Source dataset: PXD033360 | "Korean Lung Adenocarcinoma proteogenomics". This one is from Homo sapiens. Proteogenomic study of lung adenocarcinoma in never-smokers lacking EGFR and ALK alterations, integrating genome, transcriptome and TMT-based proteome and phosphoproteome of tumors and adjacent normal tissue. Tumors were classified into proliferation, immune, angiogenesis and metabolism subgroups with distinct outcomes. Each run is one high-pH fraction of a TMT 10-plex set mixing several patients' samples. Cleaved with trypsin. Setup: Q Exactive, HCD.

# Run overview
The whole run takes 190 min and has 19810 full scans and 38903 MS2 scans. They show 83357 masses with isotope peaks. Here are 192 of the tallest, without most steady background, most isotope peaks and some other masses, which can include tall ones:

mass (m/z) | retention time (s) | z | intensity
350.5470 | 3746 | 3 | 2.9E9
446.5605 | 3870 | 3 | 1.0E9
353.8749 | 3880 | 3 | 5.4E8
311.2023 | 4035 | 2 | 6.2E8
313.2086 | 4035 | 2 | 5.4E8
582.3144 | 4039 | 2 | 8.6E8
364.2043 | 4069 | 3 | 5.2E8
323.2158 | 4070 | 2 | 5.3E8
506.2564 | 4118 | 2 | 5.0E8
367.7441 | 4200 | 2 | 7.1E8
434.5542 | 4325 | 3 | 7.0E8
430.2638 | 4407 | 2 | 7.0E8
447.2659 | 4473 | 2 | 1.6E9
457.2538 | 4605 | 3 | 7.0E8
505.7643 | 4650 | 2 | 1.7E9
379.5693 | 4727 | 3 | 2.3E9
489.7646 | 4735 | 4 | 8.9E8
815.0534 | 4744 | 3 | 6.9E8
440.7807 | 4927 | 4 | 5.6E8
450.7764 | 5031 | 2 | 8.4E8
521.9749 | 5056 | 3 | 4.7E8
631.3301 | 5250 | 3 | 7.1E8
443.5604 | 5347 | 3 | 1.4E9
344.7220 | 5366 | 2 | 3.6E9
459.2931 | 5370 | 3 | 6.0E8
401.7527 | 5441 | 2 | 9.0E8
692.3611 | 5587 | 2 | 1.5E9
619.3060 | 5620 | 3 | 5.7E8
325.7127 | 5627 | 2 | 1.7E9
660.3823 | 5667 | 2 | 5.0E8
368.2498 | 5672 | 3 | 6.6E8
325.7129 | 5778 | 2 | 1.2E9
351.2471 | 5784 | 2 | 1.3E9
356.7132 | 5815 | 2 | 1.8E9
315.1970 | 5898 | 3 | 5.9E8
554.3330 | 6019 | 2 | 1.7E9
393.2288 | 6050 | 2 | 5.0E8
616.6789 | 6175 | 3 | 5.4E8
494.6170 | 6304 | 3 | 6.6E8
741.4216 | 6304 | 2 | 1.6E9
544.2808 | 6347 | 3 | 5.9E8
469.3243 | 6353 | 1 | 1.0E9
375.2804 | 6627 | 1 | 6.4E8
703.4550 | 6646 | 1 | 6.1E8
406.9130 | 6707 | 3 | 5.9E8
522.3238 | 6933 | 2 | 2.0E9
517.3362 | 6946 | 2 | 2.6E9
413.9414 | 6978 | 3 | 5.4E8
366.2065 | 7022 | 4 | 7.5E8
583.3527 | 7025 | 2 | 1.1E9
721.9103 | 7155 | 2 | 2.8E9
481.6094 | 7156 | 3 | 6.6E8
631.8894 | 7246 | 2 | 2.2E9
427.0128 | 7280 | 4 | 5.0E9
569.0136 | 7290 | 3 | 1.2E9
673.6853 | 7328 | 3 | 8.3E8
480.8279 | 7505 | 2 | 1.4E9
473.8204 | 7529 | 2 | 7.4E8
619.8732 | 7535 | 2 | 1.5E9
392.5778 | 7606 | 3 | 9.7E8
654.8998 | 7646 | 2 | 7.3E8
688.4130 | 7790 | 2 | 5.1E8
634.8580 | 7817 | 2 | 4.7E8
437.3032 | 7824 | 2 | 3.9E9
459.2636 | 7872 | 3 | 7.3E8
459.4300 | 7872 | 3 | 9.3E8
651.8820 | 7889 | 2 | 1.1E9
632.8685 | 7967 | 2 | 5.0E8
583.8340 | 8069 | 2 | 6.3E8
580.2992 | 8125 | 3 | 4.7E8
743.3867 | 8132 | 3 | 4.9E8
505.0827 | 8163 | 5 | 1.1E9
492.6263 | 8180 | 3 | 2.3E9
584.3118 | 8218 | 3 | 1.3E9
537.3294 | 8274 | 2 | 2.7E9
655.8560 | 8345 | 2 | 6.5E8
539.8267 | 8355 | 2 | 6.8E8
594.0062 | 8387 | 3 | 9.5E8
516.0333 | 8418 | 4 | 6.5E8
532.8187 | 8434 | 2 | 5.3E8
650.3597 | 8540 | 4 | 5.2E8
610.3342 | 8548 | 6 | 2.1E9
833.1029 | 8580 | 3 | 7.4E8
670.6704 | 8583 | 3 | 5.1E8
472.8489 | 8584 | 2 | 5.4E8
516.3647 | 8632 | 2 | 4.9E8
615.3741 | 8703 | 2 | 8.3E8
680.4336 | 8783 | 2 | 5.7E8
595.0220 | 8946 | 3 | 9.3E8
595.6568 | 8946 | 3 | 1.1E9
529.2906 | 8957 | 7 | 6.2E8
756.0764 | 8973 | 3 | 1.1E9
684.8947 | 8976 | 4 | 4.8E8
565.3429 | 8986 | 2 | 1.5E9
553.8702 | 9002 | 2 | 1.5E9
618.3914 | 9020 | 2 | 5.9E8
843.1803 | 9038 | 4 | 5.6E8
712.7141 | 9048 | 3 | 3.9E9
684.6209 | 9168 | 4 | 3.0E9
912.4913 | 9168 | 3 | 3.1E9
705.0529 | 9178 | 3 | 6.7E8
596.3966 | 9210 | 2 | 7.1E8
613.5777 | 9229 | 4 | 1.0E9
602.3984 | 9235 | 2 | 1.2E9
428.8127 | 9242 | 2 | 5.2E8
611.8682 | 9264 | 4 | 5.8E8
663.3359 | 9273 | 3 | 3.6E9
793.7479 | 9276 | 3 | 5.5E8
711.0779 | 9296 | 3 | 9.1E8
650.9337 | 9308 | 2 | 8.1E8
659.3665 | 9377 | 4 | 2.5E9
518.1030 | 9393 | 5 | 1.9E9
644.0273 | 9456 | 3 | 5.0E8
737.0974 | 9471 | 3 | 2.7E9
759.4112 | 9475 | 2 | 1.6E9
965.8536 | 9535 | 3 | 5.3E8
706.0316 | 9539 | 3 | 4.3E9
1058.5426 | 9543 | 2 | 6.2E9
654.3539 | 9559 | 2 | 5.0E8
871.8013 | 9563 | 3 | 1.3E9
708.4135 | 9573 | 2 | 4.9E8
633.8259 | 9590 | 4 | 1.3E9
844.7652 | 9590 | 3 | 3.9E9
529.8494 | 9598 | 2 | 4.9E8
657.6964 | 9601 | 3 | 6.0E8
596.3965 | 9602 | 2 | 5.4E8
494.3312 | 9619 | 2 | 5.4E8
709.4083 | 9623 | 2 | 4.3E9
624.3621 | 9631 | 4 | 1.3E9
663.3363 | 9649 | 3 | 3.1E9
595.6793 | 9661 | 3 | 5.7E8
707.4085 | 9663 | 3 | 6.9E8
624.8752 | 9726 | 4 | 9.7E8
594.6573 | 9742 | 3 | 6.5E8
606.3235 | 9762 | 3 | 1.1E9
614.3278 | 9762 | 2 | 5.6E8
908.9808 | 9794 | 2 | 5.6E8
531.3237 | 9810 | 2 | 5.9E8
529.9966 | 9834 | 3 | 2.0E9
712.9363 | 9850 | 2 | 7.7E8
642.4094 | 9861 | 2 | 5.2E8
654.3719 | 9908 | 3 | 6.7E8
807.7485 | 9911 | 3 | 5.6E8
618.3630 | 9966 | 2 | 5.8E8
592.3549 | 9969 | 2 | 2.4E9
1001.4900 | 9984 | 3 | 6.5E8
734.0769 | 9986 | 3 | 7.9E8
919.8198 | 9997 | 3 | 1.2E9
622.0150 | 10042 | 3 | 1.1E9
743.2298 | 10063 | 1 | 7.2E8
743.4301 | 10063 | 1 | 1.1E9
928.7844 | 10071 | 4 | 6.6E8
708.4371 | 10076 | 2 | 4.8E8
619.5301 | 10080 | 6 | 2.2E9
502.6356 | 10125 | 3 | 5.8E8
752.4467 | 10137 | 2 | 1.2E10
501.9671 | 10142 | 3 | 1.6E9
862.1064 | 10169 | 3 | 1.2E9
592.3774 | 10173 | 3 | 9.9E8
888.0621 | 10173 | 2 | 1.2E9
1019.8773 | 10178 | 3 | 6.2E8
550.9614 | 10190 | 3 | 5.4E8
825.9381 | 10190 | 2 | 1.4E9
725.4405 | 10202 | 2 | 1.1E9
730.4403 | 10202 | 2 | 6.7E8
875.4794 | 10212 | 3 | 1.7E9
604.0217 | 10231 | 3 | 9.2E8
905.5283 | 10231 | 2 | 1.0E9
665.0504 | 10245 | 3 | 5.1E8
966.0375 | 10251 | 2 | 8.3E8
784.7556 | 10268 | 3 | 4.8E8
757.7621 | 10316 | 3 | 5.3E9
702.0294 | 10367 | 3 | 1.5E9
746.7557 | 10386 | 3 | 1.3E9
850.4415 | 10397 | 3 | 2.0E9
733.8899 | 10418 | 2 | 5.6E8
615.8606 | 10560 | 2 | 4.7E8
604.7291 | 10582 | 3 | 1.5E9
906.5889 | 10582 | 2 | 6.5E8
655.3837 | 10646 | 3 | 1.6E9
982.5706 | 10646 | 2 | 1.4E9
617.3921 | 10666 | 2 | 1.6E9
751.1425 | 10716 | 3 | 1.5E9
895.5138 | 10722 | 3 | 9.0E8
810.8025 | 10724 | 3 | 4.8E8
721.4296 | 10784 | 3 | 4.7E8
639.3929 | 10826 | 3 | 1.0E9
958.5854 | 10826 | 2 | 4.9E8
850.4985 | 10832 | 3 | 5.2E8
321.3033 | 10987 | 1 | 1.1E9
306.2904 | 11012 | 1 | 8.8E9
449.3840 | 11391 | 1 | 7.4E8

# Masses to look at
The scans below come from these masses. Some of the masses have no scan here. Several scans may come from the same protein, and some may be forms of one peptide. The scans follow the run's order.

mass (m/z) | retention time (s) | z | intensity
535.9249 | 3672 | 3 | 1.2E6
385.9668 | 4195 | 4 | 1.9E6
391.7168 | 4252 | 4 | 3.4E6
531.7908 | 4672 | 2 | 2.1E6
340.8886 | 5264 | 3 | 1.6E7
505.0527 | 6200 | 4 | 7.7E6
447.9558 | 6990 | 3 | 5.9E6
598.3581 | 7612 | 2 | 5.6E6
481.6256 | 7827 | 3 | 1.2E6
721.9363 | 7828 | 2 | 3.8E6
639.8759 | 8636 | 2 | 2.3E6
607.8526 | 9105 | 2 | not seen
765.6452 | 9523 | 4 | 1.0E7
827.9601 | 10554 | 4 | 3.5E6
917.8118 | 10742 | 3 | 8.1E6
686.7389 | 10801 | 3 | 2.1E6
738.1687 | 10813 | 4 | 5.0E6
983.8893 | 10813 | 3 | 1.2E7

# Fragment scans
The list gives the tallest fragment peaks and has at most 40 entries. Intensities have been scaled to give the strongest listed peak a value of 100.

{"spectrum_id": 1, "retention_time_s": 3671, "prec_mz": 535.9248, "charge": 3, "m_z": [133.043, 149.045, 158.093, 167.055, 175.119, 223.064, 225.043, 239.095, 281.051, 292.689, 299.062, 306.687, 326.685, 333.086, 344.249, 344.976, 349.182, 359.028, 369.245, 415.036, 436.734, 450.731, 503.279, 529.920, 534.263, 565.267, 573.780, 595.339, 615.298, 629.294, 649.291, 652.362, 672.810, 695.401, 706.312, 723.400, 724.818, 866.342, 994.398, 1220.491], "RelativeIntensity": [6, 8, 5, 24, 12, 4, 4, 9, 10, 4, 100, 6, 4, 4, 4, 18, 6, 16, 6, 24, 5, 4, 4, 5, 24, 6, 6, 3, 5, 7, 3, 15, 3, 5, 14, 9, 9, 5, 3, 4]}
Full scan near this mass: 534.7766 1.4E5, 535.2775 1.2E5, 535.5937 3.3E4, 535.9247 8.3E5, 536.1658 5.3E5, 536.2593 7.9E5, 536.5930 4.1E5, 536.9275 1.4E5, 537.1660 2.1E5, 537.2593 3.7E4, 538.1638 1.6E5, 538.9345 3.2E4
Peak assignments: 175.119 = y1 +R, 349.182 = y3 +SS, 534.263 = y5 +GQ, 649.291 = y6 +D, 706.312 = y7 +G, 866.342 = y8 +C[Carbamidomethyl], 994.398 = y10 +GA, 1220.491 = y12 +PE, 306.687 = b3 2+ +[TMT6plex]-RPE, 450.731 = b6 2+ +GAC[Carbamidomethyl], 565.267 = b9 2+ +GDG, 629.294 = b10 2+ +Q, 672.810 = b11 2+ +S, 158.093 = y1-NH3, 595.339 = b3-NH3, 652.362 = b4-NH3, 326.685 = b4-NH3 2+, 723.400 = b5-NH3, 529.920 = prec-H2O 3+, 333.086 = int. C[Carbamidomethyl]GD, 133.043 = imm(C(cam))
Top hit: [TMT6plex]-RPEGAC[Carbamidomethyl]GDGQSSR (0.99)

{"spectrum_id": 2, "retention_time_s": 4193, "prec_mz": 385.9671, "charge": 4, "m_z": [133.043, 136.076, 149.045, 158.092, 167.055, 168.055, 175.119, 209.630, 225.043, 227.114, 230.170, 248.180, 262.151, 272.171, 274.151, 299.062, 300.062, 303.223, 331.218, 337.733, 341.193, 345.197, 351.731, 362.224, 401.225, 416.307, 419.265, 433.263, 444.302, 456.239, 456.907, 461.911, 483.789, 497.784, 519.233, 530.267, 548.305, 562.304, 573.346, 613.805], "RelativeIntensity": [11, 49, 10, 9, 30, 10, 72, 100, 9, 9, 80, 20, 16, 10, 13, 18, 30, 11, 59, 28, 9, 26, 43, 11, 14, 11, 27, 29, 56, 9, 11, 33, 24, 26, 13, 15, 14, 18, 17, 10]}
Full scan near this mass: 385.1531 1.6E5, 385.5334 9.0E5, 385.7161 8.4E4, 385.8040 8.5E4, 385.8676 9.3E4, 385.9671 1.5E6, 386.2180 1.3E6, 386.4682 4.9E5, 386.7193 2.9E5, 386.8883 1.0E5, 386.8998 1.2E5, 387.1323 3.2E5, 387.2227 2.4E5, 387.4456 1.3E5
Peak assignments: 175.119 = y1 +R, 331.218 = y2 +R, 209.630 = y3 2+ +S, 274.151 = y4 2+ +E, 345.197 = b1 +[TMT6plex]-D, 351.731 = b2 2+ +K[TMT6plex], 433.263 = b3 2+ +Y, 497.784 = b4 2+ +E, 562.304 = b5 2+ +E, 158.092 = y1-NH3, 401.225 = y3-NH3, 530.267 = y4-NH3, 136.076 = imm(Y), 230.170 = tag ion
Top hit: [TMT6plex]-DK[TMT6plex]YEESRR (0.99)

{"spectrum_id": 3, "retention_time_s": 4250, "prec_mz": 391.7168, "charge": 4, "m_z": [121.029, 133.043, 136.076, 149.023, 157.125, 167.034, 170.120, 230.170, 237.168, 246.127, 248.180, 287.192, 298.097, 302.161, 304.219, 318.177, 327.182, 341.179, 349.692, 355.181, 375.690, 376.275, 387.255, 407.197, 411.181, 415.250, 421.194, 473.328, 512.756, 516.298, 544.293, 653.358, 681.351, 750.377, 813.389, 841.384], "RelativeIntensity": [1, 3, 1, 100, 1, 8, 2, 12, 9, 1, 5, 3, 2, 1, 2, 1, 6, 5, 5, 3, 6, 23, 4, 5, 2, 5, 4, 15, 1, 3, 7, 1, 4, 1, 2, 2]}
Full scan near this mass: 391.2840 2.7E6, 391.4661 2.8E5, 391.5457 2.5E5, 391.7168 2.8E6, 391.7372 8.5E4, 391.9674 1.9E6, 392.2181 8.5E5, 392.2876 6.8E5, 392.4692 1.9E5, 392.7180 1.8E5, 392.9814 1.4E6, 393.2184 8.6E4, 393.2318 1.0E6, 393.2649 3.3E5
Peak assignments: 376.275 = y1 +K[TMT6plex], 473.328 = y2 +P, 237.168 = y2 2+, 287.192 = b1 +[TMT6plex]-G, 415.250 = b2 +Q, 544.293 = b3 +E, 681.351 = b4 +H, 341.179 = b4 2+, 841.384 = b5 +C[Carbamidomethyl], 421.194 = b5 2+, 387.255 = a2, 516.298 = a3, 653.358 = a4, 813.389 = a5, 411.181 = int. HC[Carbamidomethyl]L, 133.043 = imm(C(cam)), 230.170 = tag ion
Top hit: [TMT6plex]-GQEHC[Carbamidomethyl]LHPK[TMT6plex] (0.99)

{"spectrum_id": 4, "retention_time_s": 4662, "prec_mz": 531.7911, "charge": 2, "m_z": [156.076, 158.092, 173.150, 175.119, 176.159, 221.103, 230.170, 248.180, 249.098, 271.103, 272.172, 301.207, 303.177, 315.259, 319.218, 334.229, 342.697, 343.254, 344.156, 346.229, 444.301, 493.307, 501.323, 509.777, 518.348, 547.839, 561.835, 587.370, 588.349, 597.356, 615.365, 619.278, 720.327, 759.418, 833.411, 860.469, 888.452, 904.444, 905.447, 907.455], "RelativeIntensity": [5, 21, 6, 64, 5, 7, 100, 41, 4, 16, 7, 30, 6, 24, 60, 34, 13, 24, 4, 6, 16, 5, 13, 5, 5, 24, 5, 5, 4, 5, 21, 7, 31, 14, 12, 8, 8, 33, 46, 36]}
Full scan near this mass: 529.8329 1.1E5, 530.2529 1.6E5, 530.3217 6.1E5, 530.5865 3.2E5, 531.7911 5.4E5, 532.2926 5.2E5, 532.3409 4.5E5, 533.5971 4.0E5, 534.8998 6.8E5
Peak assignments: 175.119 = y1 +R, 619.278 = y6, 720.327 = y7 +T, 343.254 = b1 +[TMT6plex]-I, 444.301 = b2 +T, 501.323 = b3 +G, 615.365 = b4 +N, 759.418 = b6 +SG, 158.092 = y1-NH3, 344.156 = y3-NH3, 597.356 = b4-H2O, 315.259 = a1, 587.370 = a4, 230.170 = tag ion
Top hit: [TMT6plex]-ITGNSGER (0.99)

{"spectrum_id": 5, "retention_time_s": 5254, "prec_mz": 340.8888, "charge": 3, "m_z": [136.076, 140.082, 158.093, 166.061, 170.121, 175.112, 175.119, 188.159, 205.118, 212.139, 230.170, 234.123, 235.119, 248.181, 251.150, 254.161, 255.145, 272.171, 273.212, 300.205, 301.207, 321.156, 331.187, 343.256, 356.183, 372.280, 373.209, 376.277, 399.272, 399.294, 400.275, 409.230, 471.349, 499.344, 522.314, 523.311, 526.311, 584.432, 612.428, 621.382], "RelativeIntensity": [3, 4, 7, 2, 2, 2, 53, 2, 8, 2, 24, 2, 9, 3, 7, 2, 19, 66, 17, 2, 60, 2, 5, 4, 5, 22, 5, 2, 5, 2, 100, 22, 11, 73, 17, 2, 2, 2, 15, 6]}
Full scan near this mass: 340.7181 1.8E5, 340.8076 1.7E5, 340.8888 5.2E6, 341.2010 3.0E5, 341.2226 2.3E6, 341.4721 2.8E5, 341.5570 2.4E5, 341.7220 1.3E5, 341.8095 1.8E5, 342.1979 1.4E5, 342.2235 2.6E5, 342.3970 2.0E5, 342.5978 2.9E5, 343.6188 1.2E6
Peak assignments: 175.119 = y1 +R, 272.171 = y2 +P, 409.230 = y3 +H, 205.118 = y3 2+, 522.314 = y4 +L, 621.382 = y5 +V, 301.207 = b1 +[TMT6plex]-A, 400.275 = b2 +V, 499.344 = b3 +V, 612.428 = b4 +L, 158.093 = y1-NH3, 254.161 = y2-H2O, 255.145 = y2-NH3, 273.212 = a1, 372.280 = a2, 471.349 = a3, 584.432 = a4, 235.119 = int. HP, 251.150 = int. LH, 230.170 = tag ion
Top hit: [TMT6plex]-AVVLHPR (0.99)

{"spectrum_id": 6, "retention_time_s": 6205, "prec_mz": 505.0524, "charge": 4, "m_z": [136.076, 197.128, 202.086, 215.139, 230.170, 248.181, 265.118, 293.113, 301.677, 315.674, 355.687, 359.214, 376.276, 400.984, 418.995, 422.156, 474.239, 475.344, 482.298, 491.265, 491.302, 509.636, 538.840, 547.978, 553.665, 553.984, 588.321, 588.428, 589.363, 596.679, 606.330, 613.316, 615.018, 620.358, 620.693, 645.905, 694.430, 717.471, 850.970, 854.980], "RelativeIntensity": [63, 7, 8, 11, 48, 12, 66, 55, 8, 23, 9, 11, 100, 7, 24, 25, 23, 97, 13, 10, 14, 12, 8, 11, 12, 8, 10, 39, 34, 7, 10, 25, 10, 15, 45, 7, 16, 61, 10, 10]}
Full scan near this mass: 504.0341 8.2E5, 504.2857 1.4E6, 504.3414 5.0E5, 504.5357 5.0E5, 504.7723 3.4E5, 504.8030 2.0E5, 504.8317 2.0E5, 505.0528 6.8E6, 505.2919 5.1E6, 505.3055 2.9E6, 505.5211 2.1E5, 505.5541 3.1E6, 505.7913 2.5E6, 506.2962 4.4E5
Peak assignments: 376.276 = y1 +K[TMT6plex], 491.302 = y2 +D, 606.330 = y3 +D, 482.298 = y4 2+ +K[TMT6plex], 538.840 = y5 2+ +I, 589.363 = y6 2+ +T, 645.905 = y7 2+ +I, 694.430 = y8 2+ +P, 553.665 = y10 3+ +DR, 359.214 = b1 +[TMT6plex]-E, 474.239 = b2 +D, 315.674 = b3 2+ +R, 509.636 = b9 3+, 547.978 = b10 3+ +D, 588.321 = y3-H2O, 613.316 = b3-NH3, 355.687 = b4-NH3 2+, 230.170 = tag ion
Top hit: [TMT6plex]-EDRPITIK[TMT6plex]DDK[TMT6plex] (0.99)

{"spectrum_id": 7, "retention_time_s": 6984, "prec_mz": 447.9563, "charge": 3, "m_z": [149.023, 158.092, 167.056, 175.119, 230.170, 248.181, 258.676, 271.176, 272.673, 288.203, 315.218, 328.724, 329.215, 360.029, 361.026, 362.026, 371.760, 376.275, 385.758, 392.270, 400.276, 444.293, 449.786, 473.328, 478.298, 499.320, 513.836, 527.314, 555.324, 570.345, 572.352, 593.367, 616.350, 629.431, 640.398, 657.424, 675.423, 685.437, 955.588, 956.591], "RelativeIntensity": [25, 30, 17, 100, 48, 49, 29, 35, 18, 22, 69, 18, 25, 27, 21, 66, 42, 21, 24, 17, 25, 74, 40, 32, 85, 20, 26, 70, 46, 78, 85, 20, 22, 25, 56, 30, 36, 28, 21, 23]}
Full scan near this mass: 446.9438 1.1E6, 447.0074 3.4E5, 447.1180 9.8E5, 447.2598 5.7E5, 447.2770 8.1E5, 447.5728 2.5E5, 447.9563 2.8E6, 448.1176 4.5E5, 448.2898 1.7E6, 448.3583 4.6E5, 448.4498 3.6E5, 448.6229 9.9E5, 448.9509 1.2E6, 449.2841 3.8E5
Peak assignments: 175.119 = y1 +R, 288.203 = y2 +L, 444.293 = y4 +GV, 572.352 = y5 +Q, 685.437 = y6 +I, 956.591 = y9 +GTL, 272.673 = b3 2+ +[TMT6plex]-RGT, 657.424 = b4 +L, 329.215 = b4 2+, 385.758 = b5 2+ +I, 449.786 = b6 2+ +Q, 955.588 = b7 +G, 478.298 = b7 2+, 158.092 = y1-NH3, 271.176 = y2-NH3, 555.324 = y5-NH3, 527.314 = b3-NH3, 640.398 = b4-NH3, 629.431 = a4, 230.170 = tag ion
Top hit: [TMT6plex]-RGTLIQGVLR (0.99)

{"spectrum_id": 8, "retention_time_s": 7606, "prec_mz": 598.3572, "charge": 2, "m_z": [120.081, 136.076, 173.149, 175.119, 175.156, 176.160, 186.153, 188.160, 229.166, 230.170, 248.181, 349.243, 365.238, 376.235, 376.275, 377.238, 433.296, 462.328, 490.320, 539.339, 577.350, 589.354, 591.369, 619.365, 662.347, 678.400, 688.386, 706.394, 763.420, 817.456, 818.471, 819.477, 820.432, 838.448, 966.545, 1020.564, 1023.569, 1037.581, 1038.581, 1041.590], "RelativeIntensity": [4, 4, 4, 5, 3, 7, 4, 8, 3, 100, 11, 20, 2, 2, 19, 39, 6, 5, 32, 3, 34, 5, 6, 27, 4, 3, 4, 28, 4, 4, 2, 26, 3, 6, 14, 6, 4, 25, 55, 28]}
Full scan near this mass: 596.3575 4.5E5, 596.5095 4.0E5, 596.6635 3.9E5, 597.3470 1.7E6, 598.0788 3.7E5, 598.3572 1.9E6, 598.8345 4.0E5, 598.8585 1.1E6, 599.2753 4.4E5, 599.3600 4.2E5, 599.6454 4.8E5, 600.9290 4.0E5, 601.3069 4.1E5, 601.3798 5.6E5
Peak assignments: 376.275 = y1 +K[TMT6plex], 433.296 = y2 +G, 577.350 = y4 +SG, 819.477 = y6 +LE, 377.238 = b1 +[TMT6plex]-F, 490.320 = b2 +L, 619.365 = b3 +E, 706.394 = b4 +S, 763.420 = b5 +G, 820.432 = b6 +G, 688.386 = b4-H2O, 349.243 = a1, 462.328 = a2, 591.369 = a3, 678.400 = a4, 589.354 = prec-H2O 2+, 120.081 = imm(F), 230.170 = tag ion
Top hit: [TMT6plex]-FLESGGK[TMT6plex] (0.99)

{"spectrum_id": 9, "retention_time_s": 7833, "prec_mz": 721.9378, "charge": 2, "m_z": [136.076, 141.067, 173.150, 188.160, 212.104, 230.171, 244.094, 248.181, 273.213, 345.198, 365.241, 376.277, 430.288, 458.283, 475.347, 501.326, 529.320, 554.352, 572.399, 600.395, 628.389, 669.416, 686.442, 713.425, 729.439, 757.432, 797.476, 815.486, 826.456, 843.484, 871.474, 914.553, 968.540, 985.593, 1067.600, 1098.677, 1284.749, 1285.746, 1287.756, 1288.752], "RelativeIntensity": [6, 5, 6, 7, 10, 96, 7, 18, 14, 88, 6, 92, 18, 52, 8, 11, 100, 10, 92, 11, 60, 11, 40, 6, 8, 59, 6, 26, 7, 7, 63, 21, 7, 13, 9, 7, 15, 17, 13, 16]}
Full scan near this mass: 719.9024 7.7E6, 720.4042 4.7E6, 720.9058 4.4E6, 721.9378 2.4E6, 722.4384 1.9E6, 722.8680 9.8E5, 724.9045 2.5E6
Peak assignments: 376.277 = y1 +K[TMT6plex], 475.347 = y2 +V, 572.399 = y3 +P, 686.442 = y4 +N, 815.486 = y5 +E, 914.553 = y6 +V, 985.593 = y7 +A, 1098.677 = y8 +L, 345.198 = b1 +[TMT6plex]-D, 458.283 = b2 +L, 529.320 = b3 +A, 628.389 = b4 +V, 757.432 = b5 +E, 871.474 = b6 +N, 1067.600 = b8 +PV, 669.416 = y4-NH3, 797.476 = y5-H2O, 430.288 = a2, 501.326 = a3, 600.395 = a4, 729.439 = a5, 843.484 = a6, 713.425 = prec-NH3 2+, 212.104 = int. NP, 244.094 = int. EN, 230.171 = tag ion
Top hit: [TMT6plex]-DLAVENPVK[TMT6plex] (0.99)

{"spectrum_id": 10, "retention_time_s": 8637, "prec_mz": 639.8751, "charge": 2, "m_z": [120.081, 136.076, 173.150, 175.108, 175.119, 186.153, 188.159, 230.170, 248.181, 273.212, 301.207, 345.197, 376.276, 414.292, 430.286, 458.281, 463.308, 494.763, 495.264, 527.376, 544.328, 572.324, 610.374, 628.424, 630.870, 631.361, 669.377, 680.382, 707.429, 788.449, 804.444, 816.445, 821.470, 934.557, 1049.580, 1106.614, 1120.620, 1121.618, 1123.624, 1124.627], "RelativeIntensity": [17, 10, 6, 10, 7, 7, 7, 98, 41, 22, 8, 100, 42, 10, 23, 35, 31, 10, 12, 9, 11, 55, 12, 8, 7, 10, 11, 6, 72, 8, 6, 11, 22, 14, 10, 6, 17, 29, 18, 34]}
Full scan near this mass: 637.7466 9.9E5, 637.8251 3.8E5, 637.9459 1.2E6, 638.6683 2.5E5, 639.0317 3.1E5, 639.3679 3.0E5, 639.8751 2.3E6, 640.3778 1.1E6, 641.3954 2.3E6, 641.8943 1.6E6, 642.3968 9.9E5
Peak assignments: 376.276 = y1 +K[TMT6plex], 463.308 = y2 +S, 610.374 = y3 +F, 707.429 = y4 +P, 821.470 = y5 +N, 934.557 = y6 +I, 345.197 = b1 +[TMT6plex]-D, 458.281 = b2 +I, 572.324 = b3 +N, 669.377 = b4 +P, 816.445 = b5 +F, 804.444 = y5-NH3, 430.286 = a2, 544.328 = a3, 788.449 = a5, 630.870 = prec-H2O 2+, 631.361 = prec-NH3 2+, 120.081 = imm(F), 230.170 = tag ion
Top hit: [TMT6plex]-DINPFSK[TMT6plex] (0.99)

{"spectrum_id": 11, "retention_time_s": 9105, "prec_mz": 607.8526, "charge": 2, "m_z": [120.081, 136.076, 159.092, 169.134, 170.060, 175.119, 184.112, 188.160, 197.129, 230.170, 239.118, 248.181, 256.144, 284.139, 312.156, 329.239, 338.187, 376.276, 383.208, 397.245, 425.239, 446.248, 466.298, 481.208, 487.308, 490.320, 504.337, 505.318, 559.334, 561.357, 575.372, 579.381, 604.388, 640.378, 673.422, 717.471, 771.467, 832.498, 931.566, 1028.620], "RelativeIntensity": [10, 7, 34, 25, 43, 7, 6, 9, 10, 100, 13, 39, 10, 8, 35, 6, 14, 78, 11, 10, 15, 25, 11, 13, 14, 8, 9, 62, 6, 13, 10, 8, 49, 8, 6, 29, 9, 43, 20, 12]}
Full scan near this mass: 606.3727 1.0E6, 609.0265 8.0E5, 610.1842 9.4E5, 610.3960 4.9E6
Peak assignments: 376.276 = y1 +K[TMT6plex], 505.318 = y2 +E, 604.388 = y3 +V, 717.471 = y4 +L, 832.498 = y5 +D, 931.566 = y6 +V, 1028.620 = y7 +P, 284.139 = b2 +WP, 383.208 = b3 +V, 487.308 = y2-H2O, 256.144 = a2, 169.134 = int. PV-CO, 197.129 = int. PV, 312.156 = int. PVD, 425.239 = int. PVDL, 159.092 = imm(W), 230.170 = tag ion
Top hit: WPVDLVEK[TMT6plex] (0.99)

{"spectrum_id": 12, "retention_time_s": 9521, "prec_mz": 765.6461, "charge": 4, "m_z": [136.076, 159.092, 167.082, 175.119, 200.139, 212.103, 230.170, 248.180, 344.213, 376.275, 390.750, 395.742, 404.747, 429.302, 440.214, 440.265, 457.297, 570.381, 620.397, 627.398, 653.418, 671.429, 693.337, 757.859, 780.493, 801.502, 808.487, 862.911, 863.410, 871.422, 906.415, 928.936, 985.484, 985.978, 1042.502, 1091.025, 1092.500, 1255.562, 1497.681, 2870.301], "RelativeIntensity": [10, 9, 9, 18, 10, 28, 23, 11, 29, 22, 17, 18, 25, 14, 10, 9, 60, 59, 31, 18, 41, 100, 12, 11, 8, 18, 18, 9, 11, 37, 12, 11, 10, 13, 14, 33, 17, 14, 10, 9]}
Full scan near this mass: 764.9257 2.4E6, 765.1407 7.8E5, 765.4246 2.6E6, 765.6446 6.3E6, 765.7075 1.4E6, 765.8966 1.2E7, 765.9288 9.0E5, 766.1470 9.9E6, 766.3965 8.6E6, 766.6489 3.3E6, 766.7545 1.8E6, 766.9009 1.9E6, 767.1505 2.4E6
Peak assignments: 175.119 = y1 +R, 693.337 = y10 2+, 757.859 = y11 2+ +E, 871.422 = y13 2+ +NI, 928.936 = y14 2+ +D, 985.484 = y15 2+ +L, 1042.502 = y16 2+ +N, 1091.025 = y17 2+ +P, 344.213 = b1 +[TMT6plex]-N, 457.297 = b2 +I, 570.381 = b3 +I, 671.429 = b4 +T, 808.487 = b5 +H, 404.747 = b5 2+, 440.265 = b6 2+ +A, 906.415 = y7-NH3, 1092.500 = y8-NH3, 1255.562 = y9-NH3, 1497.681 = y11-NH3, 862.911 = y13-NH3 2+, 653.418 = b4-H2O, 395.742 = b5-H2O 2+, 429.302 = a2, 780.493 = a5, 212.103 = int. PN, 440.214 = int. PNLD, 136.076 = imm(Y), 159.092 = imm(W), 230.170 = tag ion, 863.410 = y13-NH3 2+ M+1, 985.978 = y15 2+ M+1
Top hit: [TMT6plex]-NIITHAPNLDNIELYWNSYNNRR (0.99)

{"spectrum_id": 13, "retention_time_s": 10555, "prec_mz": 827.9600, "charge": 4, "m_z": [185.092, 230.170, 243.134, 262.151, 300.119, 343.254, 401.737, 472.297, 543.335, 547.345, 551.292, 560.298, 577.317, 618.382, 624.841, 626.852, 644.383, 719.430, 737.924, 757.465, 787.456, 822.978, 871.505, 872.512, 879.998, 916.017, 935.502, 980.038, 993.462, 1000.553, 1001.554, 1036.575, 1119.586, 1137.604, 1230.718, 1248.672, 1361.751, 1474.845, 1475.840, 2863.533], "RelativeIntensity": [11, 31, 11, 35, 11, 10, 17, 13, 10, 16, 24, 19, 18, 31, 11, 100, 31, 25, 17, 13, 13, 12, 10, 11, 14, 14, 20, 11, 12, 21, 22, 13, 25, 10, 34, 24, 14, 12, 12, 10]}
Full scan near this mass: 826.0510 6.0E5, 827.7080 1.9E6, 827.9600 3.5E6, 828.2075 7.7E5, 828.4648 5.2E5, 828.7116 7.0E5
Peak assignments: 262.151 = y2 +SR, 1248.672 = y9, 624.841 = y9 2+, 1361.751 = y10 +L, 1474.845 = y11 +L, 737.924 = y11 2+, 787.456 = y12 2+ +V, 822.978 = y13 2+ +A, 879.998 = y14 2+ +N, 980.038 = y16 2+ +EA, 1036.575 = y17 2+ +L, 547.345 = b3 +[TMT6plex]-FLG, 618.382 = b4 +A, 719.430 = b5 +T, 935.502 = b7 +TD, 1137.604 = b9 +TT, 1119.586 = b9-H2O, 230.170 = tag ion, 1475.840 = y11 M+1
Top hit: [TMT6plex]-FLGATTDTTVLEANAVLLGIQESK[TMT6plex]DSR at M+1 (0.98)

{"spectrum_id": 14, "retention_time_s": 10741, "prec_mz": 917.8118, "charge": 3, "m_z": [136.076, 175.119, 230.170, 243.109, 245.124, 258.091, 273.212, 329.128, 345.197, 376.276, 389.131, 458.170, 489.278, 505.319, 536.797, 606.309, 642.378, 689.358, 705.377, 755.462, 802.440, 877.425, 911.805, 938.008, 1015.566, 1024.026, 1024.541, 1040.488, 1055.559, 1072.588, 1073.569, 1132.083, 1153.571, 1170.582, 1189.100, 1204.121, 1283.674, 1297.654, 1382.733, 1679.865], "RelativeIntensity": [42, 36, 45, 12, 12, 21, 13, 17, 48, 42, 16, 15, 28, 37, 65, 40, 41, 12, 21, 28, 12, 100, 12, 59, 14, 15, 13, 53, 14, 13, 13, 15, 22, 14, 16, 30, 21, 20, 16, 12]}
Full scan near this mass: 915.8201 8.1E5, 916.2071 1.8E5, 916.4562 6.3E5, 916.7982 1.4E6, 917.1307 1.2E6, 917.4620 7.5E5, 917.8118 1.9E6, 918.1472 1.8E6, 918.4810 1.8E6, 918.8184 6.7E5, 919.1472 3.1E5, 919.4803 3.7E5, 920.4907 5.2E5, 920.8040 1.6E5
Peak assignments: 175.119 = y1 +R, 489.278 = y4 +NIS, 689.358 = y6 +AE, 802.440 = y7 +L, 1072.588 = y9 +RN, 536.797 = y9 2+, 938.008 = y16 2+, 1024.026 = y18 2+ +GD, 1073.569 = y19 2+ +V, 1204.121 = y21 2+ +FN, 345.197 = b1 +[TMT6plex]-D, 606.309 = b3 +FN, 705.377 = b4 +V, 877.425 = b6 +GD, 1040.488 = b7 +Y, 1153.571 = b8 +I, 1132.083 = b18 2+, 1189.100 = b19 2+ +N, 245.124 = y2-NH3, 1055.559 = y9-NH3, 1170.582 = y10-NH3, 1283.674 = y11-NH3, 1382.733 = y12-NH3, 911.805 = prec-H2O 3+, 136.076 = imm(Y), 230.170 = tag ion
Top hit: [TMT6plex]-DFNVGDYIQAVLDRNLAENISR (0.99)

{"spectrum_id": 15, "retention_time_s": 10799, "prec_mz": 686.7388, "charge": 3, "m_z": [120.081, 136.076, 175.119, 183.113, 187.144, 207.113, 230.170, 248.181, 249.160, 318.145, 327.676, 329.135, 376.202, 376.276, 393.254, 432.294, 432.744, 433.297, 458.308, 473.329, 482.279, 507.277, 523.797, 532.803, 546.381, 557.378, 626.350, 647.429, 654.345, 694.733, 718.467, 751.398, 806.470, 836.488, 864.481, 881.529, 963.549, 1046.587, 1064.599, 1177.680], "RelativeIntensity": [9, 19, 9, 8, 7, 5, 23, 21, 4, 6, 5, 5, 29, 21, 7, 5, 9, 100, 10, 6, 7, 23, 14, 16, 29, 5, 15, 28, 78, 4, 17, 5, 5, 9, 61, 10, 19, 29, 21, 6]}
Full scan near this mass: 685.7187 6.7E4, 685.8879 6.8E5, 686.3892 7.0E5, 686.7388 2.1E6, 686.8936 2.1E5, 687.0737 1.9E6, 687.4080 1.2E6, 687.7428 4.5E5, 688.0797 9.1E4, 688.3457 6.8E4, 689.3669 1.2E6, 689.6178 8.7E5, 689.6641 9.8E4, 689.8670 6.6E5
Peak assignments: 376.276 = y1 +K[TMT6plex], 433.297 = y2 +G, 546.381 = y3 +L, 647.429 = y4 +T, 718.467 = y5 +A, 881.529 = y6 +Y, 507.277 = b2 +[TMT6plex]-YN, 654.345 = b3 +F, 751.398 = b4 +P, 864.481 = b5 +L, 963.549 = b6 +V, 1064.599 = b7 +T, 1177.680 = b8 +L, 1046.587 = b7-H2O, 626.350 = a3, 836.488 = a5, 120.081 = imm(F), 136.076 = imm(Y), 230.170 = tag ion
Top hit: [TMT6plex]-YNFPLVTLYATLGK[TMT6plex] (0.99)

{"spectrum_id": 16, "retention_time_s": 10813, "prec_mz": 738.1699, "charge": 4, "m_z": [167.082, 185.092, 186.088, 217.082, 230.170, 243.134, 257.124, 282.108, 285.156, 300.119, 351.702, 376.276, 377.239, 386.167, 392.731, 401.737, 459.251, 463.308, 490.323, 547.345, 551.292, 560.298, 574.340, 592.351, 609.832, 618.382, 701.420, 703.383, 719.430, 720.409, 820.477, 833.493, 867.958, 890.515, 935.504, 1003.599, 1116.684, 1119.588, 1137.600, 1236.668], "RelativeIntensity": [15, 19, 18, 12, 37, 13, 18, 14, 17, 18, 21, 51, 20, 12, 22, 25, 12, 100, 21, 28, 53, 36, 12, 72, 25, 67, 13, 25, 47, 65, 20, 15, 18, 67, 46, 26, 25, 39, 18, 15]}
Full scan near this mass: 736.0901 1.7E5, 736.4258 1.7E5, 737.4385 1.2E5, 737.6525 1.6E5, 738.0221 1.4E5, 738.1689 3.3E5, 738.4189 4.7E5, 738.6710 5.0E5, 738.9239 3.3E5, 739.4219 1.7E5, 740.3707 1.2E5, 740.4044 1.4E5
Peak assignments: 376.276 = y1 +K[TMT6plex], 463.308 = y2 +S, 592.351 = y3 +E, 720.409 = y4 +Q, 833.493 = y5 +I, 890.515 = y6 +G, 1003.599 = y7 +L, 1116.684 = y8 +L, 377.239 = b1 +[TMT6plex]-F, 490.323 = b2 +L, 547.345 = b3 +G, 618.382 = b4 +A, 719.430 = b5 +T, 820.477 = b6 +T, 935.504 = b7 +D, 1137.600 = b9 +TT, 1236.668 = b10 +V, 574.340 = y3-H2O, 703.383 = y4-NH3, 351.702 = y4-H2O 2+, 701.420 = b5-H2O, 1119.588 = b9-H2O, 186.088 = int. AN, 217.082 = int. TD, 243.134 = int. LE, 257.124 = int. ANA, 285.156 = int. NAV, 386.167 = int. EANA, 230.170 = tag ion
Top hit: [TMT6plex]-FLGATTDTTVLEANAVLLGIQESK[TMT6plex] (0.99)

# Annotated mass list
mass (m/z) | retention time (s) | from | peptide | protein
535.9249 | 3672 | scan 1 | [TMT6plex]-RPEGAC[Carbamidomethyl]GDGQSSR | TACC2
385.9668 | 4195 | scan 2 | [TMT6plex]-DK[TMT6plex]YEESRR | TACC2
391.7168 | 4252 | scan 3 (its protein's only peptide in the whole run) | [TMT6plex]-GQEHC[Carbamidomethyl]LHPK[TMT6plex] | CXCL14 (rests on one peptide)
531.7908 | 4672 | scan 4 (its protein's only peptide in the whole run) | [TMT6plex]-ITGNSGER | CCS (rests on one peptide)
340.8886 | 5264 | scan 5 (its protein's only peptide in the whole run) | [TMT6plex]-AVVLHPR | PLRG1 (rests on one peptide)
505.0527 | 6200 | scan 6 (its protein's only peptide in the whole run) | [TMT6plex]-EDRPITIK[TMT6plex]DDK[TMT6plex] | VPS28 (rests on one peptide)
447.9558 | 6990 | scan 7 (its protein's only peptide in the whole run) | [TMT6plex]-RGTLIQGVLR | DIS3L2 (rests on one peptide)
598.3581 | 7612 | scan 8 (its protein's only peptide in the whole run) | [TMT6plex]-FLESGGK[TMT6plex] | GULP1 (rests on one peptide)
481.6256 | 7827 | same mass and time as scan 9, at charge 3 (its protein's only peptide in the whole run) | [TMT6plex]-DLAVENPVK[TMT6plex] | BCS1L (rests on one peptide)
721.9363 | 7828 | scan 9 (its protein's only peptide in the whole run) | [TMT6plex]-DLAVENPVK[TMT6plex] | BCS1L (rests on one peptide)
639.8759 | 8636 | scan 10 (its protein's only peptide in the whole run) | [TMT6plex]-DINPFSK[TMT6plex] | NCOA7 (rests on one peptide)
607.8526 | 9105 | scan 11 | WPVDLVEK[TMT6plex] | PYGL
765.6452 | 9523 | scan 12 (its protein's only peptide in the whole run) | [TMT6plex]-NIITHAPNLDNIELYWNSYNNRR | NDRG2 (rests on one peptide)
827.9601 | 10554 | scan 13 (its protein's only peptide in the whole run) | [TMT6plex]-FLGATTDTTVLEANAVLLGIQESK[TMT6plex]DSR at M+1 | MRPS28 (rests on one peptide)
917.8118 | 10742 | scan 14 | [TMT6plex]-DFNVGDYIQAVLDRNLAENISR | PYGL
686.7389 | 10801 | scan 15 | [TMT6plex]-YNFPLVTLYATLGK[TMT6plex] | ACSL4
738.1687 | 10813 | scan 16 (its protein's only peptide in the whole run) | [TMT6plex]-FLGATTDTTVLEANAVLLGIQESK[TMT6plex] | MRPS28 (rests on one peptide)
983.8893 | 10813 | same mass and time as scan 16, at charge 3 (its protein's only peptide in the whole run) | [TMT6plex]-FLGATTDTTVLEANAVLLGIQESK[TMT6plex] | MRPS28 (rests on one peptide)

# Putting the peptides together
- Scans 1 and 2: 2 peptides of Transforming acidic coiled-coil-containing protein 2 (TACC2, O95359). These scans cover residues 948-960 and 2770-2777 of its 2948 residues.
- Scans 11 and 14: 2 peptides of Glycogen phosphorylase, liver form (PYGL, P06737). These scans cover residues 257-278 and 388-395 of its 847 residues.
- Scans 13 and 16: 2 peptides of Small ribosomal subunit protein bS1m (MRPS28, Q9Y2Q9). These scans cover residues 153-179 of its 187 residues.